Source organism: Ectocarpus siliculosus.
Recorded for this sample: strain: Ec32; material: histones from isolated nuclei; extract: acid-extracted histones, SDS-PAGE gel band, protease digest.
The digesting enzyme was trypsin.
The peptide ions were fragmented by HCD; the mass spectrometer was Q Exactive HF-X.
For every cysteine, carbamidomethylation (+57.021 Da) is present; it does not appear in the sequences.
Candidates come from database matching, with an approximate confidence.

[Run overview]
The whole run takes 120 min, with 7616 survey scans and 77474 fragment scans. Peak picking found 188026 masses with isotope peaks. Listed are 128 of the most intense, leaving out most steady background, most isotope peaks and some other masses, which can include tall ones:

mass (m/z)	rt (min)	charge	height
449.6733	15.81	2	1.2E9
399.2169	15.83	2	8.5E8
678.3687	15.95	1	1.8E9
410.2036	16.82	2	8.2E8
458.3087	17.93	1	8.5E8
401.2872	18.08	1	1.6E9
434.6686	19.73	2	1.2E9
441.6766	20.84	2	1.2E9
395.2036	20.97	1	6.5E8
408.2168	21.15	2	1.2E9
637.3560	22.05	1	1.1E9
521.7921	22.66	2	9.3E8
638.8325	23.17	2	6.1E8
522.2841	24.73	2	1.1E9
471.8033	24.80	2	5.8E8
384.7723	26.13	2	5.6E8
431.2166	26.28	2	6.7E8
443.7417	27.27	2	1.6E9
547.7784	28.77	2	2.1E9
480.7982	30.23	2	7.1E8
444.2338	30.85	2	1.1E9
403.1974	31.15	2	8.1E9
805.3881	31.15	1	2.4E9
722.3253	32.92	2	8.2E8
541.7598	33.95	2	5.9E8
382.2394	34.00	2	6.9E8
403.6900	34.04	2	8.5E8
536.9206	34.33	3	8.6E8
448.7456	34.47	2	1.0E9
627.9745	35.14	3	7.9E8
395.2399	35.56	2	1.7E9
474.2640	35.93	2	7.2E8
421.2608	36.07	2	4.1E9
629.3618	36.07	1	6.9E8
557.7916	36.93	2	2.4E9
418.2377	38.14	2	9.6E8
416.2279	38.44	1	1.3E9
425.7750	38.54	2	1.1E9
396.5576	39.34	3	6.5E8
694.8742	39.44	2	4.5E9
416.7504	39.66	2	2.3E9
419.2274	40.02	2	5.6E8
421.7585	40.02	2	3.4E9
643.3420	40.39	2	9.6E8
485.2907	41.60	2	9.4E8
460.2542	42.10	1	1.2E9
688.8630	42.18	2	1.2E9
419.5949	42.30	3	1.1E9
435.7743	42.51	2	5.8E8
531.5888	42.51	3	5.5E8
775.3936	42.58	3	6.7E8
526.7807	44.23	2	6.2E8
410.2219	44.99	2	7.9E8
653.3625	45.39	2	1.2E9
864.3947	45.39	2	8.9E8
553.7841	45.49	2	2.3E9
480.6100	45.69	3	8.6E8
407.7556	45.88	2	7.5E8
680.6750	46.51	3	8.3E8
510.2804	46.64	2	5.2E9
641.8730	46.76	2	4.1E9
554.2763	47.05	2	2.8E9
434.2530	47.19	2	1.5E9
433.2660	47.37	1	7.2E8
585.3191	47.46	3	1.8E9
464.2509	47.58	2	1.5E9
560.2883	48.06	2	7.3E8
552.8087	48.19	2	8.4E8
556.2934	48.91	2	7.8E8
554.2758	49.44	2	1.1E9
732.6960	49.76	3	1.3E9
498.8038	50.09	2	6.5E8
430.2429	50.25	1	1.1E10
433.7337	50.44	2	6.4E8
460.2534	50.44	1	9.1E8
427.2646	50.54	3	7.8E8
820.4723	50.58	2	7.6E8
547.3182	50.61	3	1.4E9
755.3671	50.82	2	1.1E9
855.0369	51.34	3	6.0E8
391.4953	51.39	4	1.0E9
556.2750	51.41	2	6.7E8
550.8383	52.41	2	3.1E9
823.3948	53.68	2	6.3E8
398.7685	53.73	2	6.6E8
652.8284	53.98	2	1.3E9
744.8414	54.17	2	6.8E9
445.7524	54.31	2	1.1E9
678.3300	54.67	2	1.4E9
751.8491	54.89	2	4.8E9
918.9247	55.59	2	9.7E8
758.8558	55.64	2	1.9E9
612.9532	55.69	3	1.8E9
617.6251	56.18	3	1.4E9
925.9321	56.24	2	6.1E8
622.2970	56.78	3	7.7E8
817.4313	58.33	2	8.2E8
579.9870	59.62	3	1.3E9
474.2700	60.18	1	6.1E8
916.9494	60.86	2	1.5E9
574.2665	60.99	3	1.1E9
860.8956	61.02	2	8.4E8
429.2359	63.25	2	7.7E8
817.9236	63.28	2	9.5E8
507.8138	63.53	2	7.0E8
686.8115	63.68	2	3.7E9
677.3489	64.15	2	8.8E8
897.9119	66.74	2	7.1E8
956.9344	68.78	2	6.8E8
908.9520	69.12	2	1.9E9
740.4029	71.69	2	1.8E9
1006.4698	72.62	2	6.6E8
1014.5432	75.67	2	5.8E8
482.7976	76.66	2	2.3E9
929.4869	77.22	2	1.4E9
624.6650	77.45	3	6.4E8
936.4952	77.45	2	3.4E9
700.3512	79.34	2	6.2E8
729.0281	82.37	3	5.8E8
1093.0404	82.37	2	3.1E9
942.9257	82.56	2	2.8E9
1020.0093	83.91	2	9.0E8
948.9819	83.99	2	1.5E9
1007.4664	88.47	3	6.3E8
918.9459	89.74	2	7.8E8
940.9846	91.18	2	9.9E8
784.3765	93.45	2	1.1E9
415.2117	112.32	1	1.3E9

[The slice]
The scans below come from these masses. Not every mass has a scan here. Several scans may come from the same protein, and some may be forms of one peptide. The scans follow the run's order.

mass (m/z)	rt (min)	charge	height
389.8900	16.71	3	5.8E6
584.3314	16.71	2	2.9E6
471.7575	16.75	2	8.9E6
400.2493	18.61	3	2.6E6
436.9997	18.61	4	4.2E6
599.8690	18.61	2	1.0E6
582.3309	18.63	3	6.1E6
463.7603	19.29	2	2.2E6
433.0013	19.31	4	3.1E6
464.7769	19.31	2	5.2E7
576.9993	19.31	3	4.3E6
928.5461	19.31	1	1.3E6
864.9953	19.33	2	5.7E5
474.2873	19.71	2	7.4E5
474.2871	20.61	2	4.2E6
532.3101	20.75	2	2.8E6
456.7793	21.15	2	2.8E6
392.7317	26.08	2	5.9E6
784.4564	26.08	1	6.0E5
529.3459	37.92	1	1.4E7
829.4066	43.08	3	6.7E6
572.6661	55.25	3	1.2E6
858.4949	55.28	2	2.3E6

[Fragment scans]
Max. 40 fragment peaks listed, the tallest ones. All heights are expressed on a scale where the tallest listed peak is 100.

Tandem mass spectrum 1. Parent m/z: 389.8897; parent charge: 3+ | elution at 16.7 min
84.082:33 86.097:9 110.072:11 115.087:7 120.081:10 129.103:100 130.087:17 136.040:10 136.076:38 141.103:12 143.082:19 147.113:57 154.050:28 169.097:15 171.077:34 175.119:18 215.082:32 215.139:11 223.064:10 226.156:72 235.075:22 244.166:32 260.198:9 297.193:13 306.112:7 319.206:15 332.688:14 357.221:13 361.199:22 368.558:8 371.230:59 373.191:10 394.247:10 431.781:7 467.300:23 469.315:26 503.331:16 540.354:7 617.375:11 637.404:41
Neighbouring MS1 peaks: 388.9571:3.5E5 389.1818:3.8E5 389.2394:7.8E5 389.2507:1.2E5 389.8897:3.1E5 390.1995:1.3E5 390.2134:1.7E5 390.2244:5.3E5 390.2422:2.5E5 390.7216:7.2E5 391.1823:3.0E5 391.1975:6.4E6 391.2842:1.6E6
Annotated peaks: 147.113 is y1 | 244.166 is y2 | 469.315 is y4 | 540.354 is y5 | 637.404 is y6 | 319.206 is y6^2+ | 431.781 is y8^2+ | 467.300 is y9^2+ | 235.075 is b2 | 306.112 is b3 | 129.103 is y1-H2O | 130.087 is y1-NH3 | 226.156 is y2-H2O | 171.077 is b2-CH4SO | 368.558 is p-CH4SO^3+ | 297.193 is int APK | 394.247 is int APKP | 84.082 is Imm-K-NH3
Candidate: SM[Oxidation]APKPAPKPK
Confidence: firm
Other possibilities: n/a

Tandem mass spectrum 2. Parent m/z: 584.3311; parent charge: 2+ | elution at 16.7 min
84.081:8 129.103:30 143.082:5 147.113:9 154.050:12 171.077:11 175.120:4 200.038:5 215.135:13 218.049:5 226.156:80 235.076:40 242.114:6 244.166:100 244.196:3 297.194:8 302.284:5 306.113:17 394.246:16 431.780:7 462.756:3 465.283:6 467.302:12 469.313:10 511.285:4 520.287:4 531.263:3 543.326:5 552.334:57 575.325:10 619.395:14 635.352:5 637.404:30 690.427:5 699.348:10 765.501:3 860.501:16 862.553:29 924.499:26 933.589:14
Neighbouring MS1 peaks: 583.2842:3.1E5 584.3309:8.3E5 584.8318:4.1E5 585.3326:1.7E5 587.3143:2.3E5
Same neutral mass as scan 1, at another charge and at about the same time. Recurring here: scan 1's b2, b3, y1, y2, y4, y6, y8^2+ and y9^2+.
Annotated peaks: 147.113 is y1 | 244.166 is y2 | 469.313 is y4 | 637.404 is y6 | 765.501 is y7 | 862.553 is y8 | 431.780 is y8^2+ | 933.589 is y9 | 467.302 is y9^2+ | 235.076 is b2 | 306.113 is b3 | 531.263 is b5 | 699.348 is b7 | 924.499 is b9 | 462.756 is b9^2+ | 511.285 is b10^2+ | 129.103 is y1-H2O | 226.156 is y2-H2O | 171.077 is b2-CH4SO | 242.114 is b3-CH4SO | 635.352 is b7-CH4SO | 860.501 is b9-CH4SO | 552.334 is p-CH4SO^2+ | 575.325 is p-H2O^2+ | 297.194 is int APK | 394.246 is int APKP | 619.395 is int PKPAPK | 84.081 is Imm-K-NH3
Candidate: SM[Oxidation]APKPAPKPK
Confidence: firm
Other possibilities: n/a

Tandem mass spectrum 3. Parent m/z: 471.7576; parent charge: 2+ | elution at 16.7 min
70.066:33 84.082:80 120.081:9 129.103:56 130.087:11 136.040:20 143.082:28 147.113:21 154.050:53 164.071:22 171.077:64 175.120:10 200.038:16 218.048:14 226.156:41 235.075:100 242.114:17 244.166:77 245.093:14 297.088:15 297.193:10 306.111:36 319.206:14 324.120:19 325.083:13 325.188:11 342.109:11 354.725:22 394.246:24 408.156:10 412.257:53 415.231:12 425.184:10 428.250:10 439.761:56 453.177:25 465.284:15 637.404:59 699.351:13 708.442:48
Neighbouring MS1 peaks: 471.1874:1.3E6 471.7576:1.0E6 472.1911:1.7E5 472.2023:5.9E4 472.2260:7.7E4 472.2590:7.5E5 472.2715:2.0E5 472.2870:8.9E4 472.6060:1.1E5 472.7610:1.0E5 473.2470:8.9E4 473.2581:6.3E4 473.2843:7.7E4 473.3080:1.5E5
Relative to scan 1, the neutral mass is about 225.15 Da lighter. The peaks in common include scan 1's b2, b3, y1 and y2. Shifted by that mass, divided by the ion's charge: that scan's y6 to 412.257 (y4 here), y8^2+ to 319.206 (y6^2+ here), y9^2+ to 354.725 (y7^2+ here).
Annotated peaks: 147.113 is y1 | 244.166 is y2 | 412.257 is y4 | 637.404 is y6 | 319.206 is y6^2+ | 708.442 is y7 | 354.725 is y7^2+ | 235.075 is b2 | 306.111 is b3 | 699.351 is b7 | 129.103 is y1-H2O | 130.087 is y1-NH3 | 226.156 is y2-H2O | 297.193 is y3-H2O | 394.246 is y4-H2O | 171.077 is b2-CH4SO | 242.114 is b3-CH4SO | 439.761 is p-CH4SO^2+ | 70.066 is Imm-P | 84.082 is Imm-K-NH3
Candidate: SM[Oxidation]APKPAPK
Confidence: firm
Other possibilities: n/a

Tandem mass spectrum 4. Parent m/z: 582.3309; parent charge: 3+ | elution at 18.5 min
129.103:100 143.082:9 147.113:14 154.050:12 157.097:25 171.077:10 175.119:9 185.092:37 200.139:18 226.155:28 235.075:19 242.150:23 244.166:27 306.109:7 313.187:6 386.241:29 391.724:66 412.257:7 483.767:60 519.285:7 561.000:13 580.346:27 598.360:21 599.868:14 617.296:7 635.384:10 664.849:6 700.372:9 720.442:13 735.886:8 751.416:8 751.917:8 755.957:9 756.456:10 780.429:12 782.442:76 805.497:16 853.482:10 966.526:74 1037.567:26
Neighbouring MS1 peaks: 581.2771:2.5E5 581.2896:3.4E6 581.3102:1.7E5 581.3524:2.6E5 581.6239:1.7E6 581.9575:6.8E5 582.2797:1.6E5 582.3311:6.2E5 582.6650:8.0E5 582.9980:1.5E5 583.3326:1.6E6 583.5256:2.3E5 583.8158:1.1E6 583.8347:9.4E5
Against scan 2, this peptide measures about 577.32 Da heavier. The peaks in common include that scan's b2, b3, y1 and y2. Shifted by that mass, divided by the ion's charge: scan 2's b9^2+ to 751.416 (b15^2+ here), y8^2+ to 720.442 (y14^2+ here), y9^2+ to 755.957 (y15^2+ here).
Annotated peaks: 147.113 is y1 | 244.166 is y2 | 412.257 is y4 | 242.150 is y5^2+ | 580.346 is y6 | 805.497 is y8 | 599.868 is y12^2+ | 720.442 is y14^2+ | 755.957 is y15^2+ | 235.075 is b2 | 306.109 is b3 | 751.416 is b15^2+ | 129.103 is y1-H2O | 226.155 is y2-H2O | 171.077 is b2-CH4SO | 561.000 is p-CH4SO^3+ | 313.187 is int AP[Oxidation]K | 635.384 is int P[Oxidation]KPAPK | 751.917 is b15^2+ M+1 | 756.456 is y15^2+ M+1
Candidate: SM[Oxidation]AP[Oxidation]KPAPKPKPAPAPK
Confidence: fair
Other possibilities: n/a

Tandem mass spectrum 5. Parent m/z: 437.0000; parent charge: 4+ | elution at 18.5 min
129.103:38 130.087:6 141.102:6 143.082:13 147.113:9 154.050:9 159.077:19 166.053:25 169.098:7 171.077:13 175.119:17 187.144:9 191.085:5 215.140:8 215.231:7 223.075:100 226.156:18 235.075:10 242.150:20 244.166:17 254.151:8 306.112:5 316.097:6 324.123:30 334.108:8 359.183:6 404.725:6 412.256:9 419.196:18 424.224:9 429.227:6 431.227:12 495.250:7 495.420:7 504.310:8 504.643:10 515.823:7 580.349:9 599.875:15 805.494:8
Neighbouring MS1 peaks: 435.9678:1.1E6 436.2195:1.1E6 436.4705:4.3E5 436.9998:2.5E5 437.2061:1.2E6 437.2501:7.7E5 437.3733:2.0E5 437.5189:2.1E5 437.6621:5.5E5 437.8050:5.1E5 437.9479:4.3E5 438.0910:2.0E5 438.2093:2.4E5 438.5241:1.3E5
Against scan 2, the neutral mass is about 577.32 Da heavier. Recurring here: that scan's b2, b3, y1 and y2.
Annotated peaks: 147.113 is y1 | 244.166 is y2 | 412.256 is y4 | 242.150 is y5^2+ | 580.349 is y6 | 805.494 is y8 | 515.823 is y10^2+ | 599.875 is y12^2+ | 504.310 is y15^3+ | 235.075 is b2 | 306.112 is b3 | 129.103 is y1-H2O | 130.087 is y1-NH3 | 226.156 is y2-H2O | 171.077 is b2-CH4SO | 504.643 is y15^3+ M+1
Candidate: SM[Oxidation]AP[Oxidation]KPAPKPKPAPAPK
Confidence: fair
Other possibilities: SM[Oxidation]APKP[Oxidation]APKPKPAPAPK (speculative)
Too few site-determining ions to place the modification firmly.

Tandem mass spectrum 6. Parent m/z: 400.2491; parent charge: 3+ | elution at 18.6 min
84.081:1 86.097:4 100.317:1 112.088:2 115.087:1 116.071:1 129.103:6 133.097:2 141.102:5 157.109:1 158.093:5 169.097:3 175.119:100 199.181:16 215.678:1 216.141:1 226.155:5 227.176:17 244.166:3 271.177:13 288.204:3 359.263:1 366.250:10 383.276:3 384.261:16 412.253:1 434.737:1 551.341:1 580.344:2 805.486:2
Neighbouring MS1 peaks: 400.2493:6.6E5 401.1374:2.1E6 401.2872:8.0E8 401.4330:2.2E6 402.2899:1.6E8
Annotated peaks: 244.166 is y2 | 412.253 is y4 | 580.344 is y6 | 805.486 is y8 | 551.341 is y11^2+ | 169.097 is b2 | 129.103 is y1-H2O | 226.155 is y2-H2O | 141.102 is a2 | 84.081 is Imm-K-NH3
Candidate: PAPKPKPAPAPK
Confidence: good
Other possibilities: n/a

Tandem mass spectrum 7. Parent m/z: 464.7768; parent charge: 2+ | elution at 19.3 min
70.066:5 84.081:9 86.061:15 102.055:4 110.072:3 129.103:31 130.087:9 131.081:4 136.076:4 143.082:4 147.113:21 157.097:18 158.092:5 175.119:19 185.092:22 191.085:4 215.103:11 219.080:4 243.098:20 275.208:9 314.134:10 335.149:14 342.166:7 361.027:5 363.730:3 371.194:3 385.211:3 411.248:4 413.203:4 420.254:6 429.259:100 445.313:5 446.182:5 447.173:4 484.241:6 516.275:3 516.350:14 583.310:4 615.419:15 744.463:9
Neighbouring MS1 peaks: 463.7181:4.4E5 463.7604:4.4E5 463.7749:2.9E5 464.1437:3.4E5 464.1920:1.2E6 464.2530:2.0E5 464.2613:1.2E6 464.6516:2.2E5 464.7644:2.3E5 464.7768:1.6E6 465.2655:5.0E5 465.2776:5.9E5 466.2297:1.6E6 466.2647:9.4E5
Annotated peaks: 147.113 is y1 | 275.208 is y2 | 445.313 is y4 | 516.350 is y5 | 615.419 is y6 | 744.463 is y7 | 429.259 is y8^2+ | 185.092 is b2 | 314.134 is b3 | 413.203 is b4 | 484.241 is b5 | 129.103 is y1-H2O | 130.087 is y1-NH3 | 363.730 is y7-H2O^2+ | 420.254 is y8-H2O^2+ | 157.097 is a2 | 385.211 is a4 | 143.082 is int AA | 215.103 is int P[Oxidation]E-CO | 243.098 is int P[Oxidation]E | 342.166 is int P[Oxidation]EV | 371.194 is int EVAA | 583.310 is int P[Oxidation]EVAAV | 70.066 is Imm-P | 84.081 is Imm-K-NH3 | 102.055 is Imm-E
Candidate: AP[Oxidation]EVAAVKK
Confidence: good
Other possibilities: n/a

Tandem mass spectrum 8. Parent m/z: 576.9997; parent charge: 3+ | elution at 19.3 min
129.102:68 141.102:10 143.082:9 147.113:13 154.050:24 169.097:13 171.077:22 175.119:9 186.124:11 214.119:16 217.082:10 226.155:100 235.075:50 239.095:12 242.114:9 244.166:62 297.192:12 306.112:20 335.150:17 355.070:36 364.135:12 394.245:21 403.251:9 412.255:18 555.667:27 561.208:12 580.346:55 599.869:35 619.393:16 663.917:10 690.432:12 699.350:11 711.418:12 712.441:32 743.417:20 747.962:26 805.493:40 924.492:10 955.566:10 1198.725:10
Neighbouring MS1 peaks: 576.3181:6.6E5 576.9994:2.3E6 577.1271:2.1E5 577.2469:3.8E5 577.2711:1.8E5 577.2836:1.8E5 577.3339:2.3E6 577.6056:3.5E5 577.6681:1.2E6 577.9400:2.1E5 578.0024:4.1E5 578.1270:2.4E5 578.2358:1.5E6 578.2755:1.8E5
Relative to scan 2, this peptide measures about 561.33 Da heavier. The peaks in common include scan 2's b2, b3, b7, b9, y1 and y2. Shifted by that mass, divided by the ion's charge: that scan's b9^2+ to 743.417 (b15^2+ here), y6 to 1198.725 (y12 here), y8^2+ to 712.441 (y14^2+ here), y9^2+ to 747.962 (y15^2+ here).
Annotated peaks: 147.113 is y1 | 244.166 is y2 | 412.255 is y4 | 580.346 is y6 | 805.493 is y8 | 403.251 is y8^2+ | 1198.725 is y12 | 599.869 is y12^2+ | 663.917 is y13^2+ | 712.441 is y14^2+ | 747.962 is y15^2+ | 235.075 is b2 | 306.112 is b3 | 699.350 is b7 | 924.492 is b9 | 743.417 is b15^2+ | 129.102 is y1-H2O | 226.155 is y2-H2O | 297.192 is y3-H2O | 394.245 is y4-H2O | 171.077 is b2-CH4SO | 242.114 is b3-CH4SO | 555.667 is p-CH4SO^3+ | 141.102 is int AP-CO | 169.097 is int AP | 619.393 is int PKPAPK
Candidate: SM[Oxidation]APKPAPKPKPAPAPK
Confidence: firm
Other possibilities: n/a

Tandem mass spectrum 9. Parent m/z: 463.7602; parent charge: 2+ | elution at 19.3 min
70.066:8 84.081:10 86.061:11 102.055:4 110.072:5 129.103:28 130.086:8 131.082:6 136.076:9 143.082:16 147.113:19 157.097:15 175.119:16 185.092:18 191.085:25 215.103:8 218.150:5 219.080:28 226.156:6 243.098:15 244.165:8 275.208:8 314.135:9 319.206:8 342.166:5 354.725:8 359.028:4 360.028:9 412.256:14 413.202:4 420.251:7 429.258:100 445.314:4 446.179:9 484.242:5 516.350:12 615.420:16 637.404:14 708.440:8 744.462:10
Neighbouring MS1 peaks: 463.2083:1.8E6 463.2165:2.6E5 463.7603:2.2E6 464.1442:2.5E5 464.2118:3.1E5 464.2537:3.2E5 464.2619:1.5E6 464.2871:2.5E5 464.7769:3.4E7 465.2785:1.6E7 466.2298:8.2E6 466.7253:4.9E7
Compared with scan 3, this peptide measures about 15.99 Da lighter. Shared peaks include that scan's y1, y2, y4, y6, y6^2+, y7 and y7^2+. Shifted by that mass: scan 3's b2 to 219.080.
Annotated peaks: 147.113 is y1 | 244.165 is y2 | 412.256 is y4 | 637.404 is y6 | 319.206 is y6^2+ | 708.440 is y7 | 354.725 is y7^2+ | 219.080 is b2 | 129.103 is y1-H2O | 130.086 is y1-NH3 | 226.156 is y2-H2O | 191.085 is a2 | 70.066 is Imm-P | 84.081 is Imm-K-NH3
Candidate: SMAPKPAPK
Confidence: firm
Other possibilities: n/a

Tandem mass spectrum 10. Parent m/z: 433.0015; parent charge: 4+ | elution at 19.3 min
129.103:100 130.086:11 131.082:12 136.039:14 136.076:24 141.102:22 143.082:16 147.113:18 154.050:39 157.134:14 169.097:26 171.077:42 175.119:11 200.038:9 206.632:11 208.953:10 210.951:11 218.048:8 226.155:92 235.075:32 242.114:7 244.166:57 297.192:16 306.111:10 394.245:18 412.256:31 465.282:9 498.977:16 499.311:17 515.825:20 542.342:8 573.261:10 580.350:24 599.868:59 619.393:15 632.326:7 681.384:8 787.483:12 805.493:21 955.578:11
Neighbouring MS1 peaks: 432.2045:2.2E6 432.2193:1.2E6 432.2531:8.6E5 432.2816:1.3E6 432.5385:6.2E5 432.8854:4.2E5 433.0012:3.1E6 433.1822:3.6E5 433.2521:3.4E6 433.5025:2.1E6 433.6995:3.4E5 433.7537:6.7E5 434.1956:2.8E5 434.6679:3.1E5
Same neutral mass as scan 8, at another charge and at about the same time. Shared peaks include scan 8's b2, b3, y1, y2, y4, y6, y8 and y12^2+.
Annotated peaks: 147.113 is y1 | 244.166 is y2 | 412.256 is y4 | 206.632 is y4^2+ | 580.350 is y6 | 805.493 is y8 | 515.825 is y10^2+ | 599.868 is y12^2+ | 498.977 is y15^3+ | 235.075 is b2 | 306.111 is b3 | 129.103 is y1-H2O | 130.086 is y1-NH3 | 226.155 is y2-H2O | 297.192 is y3-H2O | 394.245 is y4-H2O | 171.077 is b2-CH4SO | 242.114 is b3-CH4SO | 619.393 is int PKPAPK | 499.311 is y15^3+ M+1
Candidate: SM[Oxidation]APKPAPKPKPAPAPK
Confidence: firm
Other possibilities: n/a

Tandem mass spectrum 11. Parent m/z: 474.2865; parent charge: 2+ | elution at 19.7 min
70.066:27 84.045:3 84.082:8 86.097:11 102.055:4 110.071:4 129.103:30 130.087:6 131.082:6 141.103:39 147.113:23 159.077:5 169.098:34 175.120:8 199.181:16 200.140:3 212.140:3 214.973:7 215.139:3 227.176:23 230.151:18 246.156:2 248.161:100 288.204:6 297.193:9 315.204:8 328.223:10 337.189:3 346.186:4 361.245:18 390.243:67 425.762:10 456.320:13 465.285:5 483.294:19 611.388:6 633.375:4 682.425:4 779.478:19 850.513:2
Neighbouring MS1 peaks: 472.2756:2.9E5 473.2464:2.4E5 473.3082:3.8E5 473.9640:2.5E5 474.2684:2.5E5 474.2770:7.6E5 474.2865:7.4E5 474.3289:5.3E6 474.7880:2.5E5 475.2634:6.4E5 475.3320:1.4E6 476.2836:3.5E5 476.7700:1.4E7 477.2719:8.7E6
Annotated peaks: -
Candidate: no reliable match

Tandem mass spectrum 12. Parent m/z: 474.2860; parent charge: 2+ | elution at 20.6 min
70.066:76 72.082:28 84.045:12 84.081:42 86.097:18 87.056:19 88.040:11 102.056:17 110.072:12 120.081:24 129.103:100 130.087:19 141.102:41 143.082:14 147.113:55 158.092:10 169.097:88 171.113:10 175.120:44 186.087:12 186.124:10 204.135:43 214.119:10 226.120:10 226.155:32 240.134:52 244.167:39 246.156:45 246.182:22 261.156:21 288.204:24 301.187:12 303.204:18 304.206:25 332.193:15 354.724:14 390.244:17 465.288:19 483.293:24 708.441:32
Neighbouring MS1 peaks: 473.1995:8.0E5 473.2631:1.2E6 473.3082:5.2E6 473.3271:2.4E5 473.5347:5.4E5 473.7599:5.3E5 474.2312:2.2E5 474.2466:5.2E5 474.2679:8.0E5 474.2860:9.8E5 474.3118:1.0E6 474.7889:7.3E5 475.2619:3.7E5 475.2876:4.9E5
Annotated peaks: -
Candidate: no confident match

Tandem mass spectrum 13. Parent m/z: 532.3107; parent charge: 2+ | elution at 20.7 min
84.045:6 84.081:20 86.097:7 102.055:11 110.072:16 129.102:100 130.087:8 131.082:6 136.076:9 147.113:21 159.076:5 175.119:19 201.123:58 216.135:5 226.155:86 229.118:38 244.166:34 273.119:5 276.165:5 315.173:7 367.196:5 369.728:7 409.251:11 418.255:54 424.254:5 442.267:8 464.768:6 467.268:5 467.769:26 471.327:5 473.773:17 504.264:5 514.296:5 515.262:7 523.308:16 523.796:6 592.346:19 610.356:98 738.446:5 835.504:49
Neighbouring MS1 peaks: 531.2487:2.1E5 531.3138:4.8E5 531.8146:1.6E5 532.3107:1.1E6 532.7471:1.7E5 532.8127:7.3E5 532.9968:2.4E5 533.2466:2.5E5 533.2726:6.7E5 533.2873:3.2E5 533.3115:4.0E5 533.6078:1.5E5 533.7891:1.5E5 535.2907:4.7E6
Annotated peaks: 147.113 is y1 | 244.166 is y2 | 442.267 is y4 | 610.356 is y6 | 738.446 is y7 | 369.728 is y7^2+ | 835.504 is y8 | 418.255 is y8^2+ | 229.118 is b2 | 276.165 is b5^2+ | 129.102 is y1-H2O | 130.087 is y1-NH3 | 226.155 is y2-H2O | 424.254 is y4-H2O | 592.346 is y6-H2O | 409.251 is y8-H2O^2+ | 473.773 is y9-H2O^2+ | 201.123 is a2 | 523.308 is p-H2O^2+ | 523.796 is p-NH3^2+ | 367.196 is int PAPT | 84.045 is Imm-E-H2O | 84.081 is Imm-K-NH3 | 102.055 is Imm-E
Candidate: VEPKPAPTPK
Confidence: firm
Other possibilities: n/a

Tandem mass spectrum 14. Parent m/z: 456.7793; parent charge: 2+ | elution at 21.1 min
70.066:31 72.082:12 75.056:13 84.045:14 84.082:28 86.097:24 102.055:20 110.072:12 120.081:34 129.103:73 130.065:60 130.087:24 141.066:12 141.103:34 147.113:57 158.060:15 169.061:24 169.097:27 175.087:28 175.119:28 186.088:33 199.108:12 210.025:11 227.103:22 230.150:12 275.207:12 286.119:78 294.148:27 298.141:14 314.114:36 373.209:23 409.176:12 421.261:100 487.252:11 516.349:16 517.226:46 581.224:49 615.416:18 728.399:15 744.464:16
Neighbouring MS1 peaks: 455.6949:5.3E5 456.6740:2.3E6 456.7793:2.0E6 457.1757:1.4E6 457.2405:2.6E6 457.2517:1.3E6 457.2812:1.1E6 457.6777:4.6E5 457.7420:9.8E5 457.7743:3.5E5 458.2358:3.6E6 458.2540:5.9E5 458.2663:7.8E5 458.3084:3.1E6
Relative to scan 7, the neutral mass is about 16.00 Da lighter. The peaks in common include that scan's y1, y2, y5, y6 and y7. Moved by the same mass, divided by the ion's charge: scan 7's b2 to 169.097, b3 to 298.141, y8^2+ to 421.261.
Annotated peaks: 147.113 is y1 | 275.207 is y2 | 516.349 is y5 | 615.416 is y6 | 744.464 is y7 | 421.261 is y8^2+ | 169.097 is b2 | 298.141 is b3 | 129.103 is y1-H2O | 130.087 is y1-NH3 | 141.103 is a2 | 70.066 is Imm-P | 72.082 is Imm-V | 84.045 is Imm-E-H2O | 84.082 is Imm-K-NH3 | 102.055 is Imm-E
Candidate: APEVAAVKK
Confidence: firm
Other possibilities: n/a

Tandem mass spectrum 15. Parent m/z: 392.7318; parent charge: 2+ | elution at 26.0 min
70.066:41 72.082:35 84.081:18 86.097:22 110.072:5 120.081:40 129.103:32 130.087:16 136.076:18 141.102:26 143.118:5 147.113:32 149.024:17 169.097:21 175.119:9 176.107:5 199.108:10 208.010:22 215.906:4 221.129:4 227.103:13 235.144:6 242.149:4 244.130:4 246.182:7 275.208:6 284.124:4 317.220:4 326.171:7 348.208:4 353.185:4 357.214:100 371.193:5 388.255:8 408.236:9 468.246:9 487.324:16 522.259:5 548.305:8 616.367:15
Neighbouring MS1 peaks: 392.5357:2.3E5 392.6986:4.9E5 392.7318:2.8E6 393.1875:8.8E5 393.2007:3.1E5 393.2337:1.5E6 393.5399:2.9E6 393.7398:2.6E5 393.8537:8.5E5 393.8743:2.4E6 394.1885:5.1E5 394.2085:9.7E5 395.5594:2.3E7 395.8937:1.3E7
Against scan 14, this peptide measures about 128.09 Da lighter. Shared peaks include that scan's b2 and y1. Moved by the same mass, divided by the ion's charge: that scan's y5 to 388.255 (y4 here), y6 to 487.324 (y5 here), y7 to 616.367 (y6 here), y8^2+ to 357.214 (y7^2+ here).
Annotated peaks: 147.113 is y1 | 246.182 is y2 | 317.220 is y3 | 388.255 is y4 | 487.324 is y5 | 616.367 is y6 | 357.214 is y7^2+ | 169.097 is b2 | 468.246 is b5 | 129.103 is y1-H2O | 130.087 is y1-NH3 | 348.208 is y7-H2O^2+ | 141.102 is a2 | 199.108 is int PE-CO | 227.103 is int PE | 242.149 is int VAA | 326.171 is int PEV | 371.193 is int EVAA | 70.066 is Imm-P | 72.082 is Imm-V | 84.081 is Imm-K-NH3
Candidate: APEVAAVK
Confidence: firm
Other possibilities: n/a

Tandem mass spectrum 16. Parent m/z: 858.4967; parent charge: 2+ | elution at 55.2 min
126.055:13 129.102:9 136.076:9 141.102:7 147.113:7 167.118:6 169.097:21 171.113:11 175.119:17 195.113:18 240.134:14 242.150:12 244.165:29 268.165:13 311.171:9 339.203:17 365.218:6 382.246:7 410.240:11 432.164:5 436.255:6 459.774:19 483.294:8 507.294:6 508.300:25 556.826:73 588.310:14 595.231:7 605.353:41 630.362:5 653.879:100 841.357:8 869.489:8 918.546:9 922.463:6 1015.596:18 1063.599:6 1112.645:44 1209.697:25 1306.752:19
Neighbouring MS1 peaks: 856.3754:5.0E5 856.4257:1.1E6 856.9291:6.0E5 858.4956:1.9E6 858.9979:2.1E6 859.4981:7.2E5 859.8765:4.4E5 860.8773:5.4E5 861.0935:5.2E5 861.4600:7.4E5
Annotated peaks: 147.113 is y1 | 244.165 is y2 | 483.294 is y5 | 918.546 is y10 | 459.774 is y10^2+ | 1015.596 is y11 | 508.300 is y11^2+ | 1112.645 is y12 | 556.826 is y12^2+ | 1209.697 is y13 | 605.353 is y13^2+ | 1306.752 is y14 | 653.879 is y14^2+ | 171.113 is b2 | 242.150 is b3 | 339.203 is b4 | 410.240 is b5 | 507.294 is b6 | 1063.599 is b12 | 129.102 is y1-H2O | 382.246 is a5 | 141.102 is int AP-CO | 167.118 is int PP-CO | 169.097 is int AP | 195.113 is int PP | 240.134 is int AAP | 268.165 is int PAV | 311.171 is int AAPA | 365.218 is int PPAV | 436.255 is int PPAVA
Candidate: VAAPAPPPPPPAVAPAAPK
Confidence: firm
Other possibilities: n/a

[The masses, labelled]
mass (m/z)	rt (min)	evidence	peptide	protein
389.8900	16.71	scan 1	SM[Oxidation]APKPAPKPK	Uncharacterized protein (D8LCQ4)
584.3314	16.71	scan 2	SM[Oxidation]APKPAPKPK	Uncharacterized protein (D8LCQ4)
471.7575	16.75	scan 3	SM[Oxidation]APKPAPK	Uncharacterized protein (D8LCQ4)
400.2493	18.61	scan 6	PAPKPKPAPAPK	Uncharacterized protein (D8LCQ4)
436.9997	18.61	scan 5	SM[Oxidation]AP[Oxidation]KPAPKPKPAPAPK (uncertain)	Uncharacterized protein (D8LCQ4), if the peptide is right
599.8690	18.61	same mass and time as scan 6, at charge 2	PAPKPKPAPAPK	Uncharacterized protein (D8LCQ4)
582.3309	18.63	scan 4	SM[Oxidation]AP[Oxidation]KPAPKPKPAPAPK (uncertain)	Uncharacterized protein (D8LCQ4), if the peptide is right
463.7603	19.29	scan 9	SMAPKPAPK	Uncharacterized protein (D8LCQ4)
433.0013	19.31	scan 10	SM[Oxidation]APKPAPKPKPAPAPK	Uncharacterized protein (D8LCQ4)
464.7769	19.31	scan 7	AP[Oxidation]EVAAVKK	Uncharacterized protein (D8LCQ4)
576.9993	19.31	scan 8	SM[Oxidation]APKPAPKPKPAPAPK	Uncharacterized protein (D8LCQ4)
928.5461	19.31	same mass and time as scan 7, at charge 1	AP[Oxidation]EVAAVKK	Uncharacterized protein (D8LCQ4)
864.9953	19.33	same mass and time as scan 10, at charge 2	SM[Oxidation]APKPAPKPKPAPAPK	Uncharacterized protein (D8LCQ4)
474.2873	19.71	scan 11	not assigned	-
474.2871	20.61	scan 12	not assigned	-
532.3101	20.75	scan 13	VEPKPAPTPK	Uncharacterized protein (D8LCQ4)
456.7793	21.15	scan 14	APEVAAVKK	Uncharacterized protein (D8LCQ4)
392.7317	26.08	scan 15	APEVAAVK	Uncharacterized protein (D8LCQ4)
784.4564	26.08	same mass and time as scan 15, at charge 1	APEVAAVK	Uncharacterized protein (D8LCQ4)
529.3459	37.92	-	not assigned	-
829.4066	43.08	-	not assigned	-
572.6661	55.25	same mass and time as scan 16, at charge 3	VAAPAPPPPPPAVAPAAPK	Uncharacterized protein (D8LCQ4)
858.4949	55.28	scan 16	VAAPAPPPPPPAVAPAAPK	Uncharacterized protein (D8LCQ4)

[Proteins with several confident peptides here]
- Scans 1, 2, 3, 6, 7, 8, 9, 10, 13, 14, 15 and 16: 8 peptides of Uncharacterized protein (Esi_0011_0154, D8LCQ4). These scans cover residues 106-115, 171-198 and 204-220 of its 1268 residues. Scans 4 and 5 may belong here too.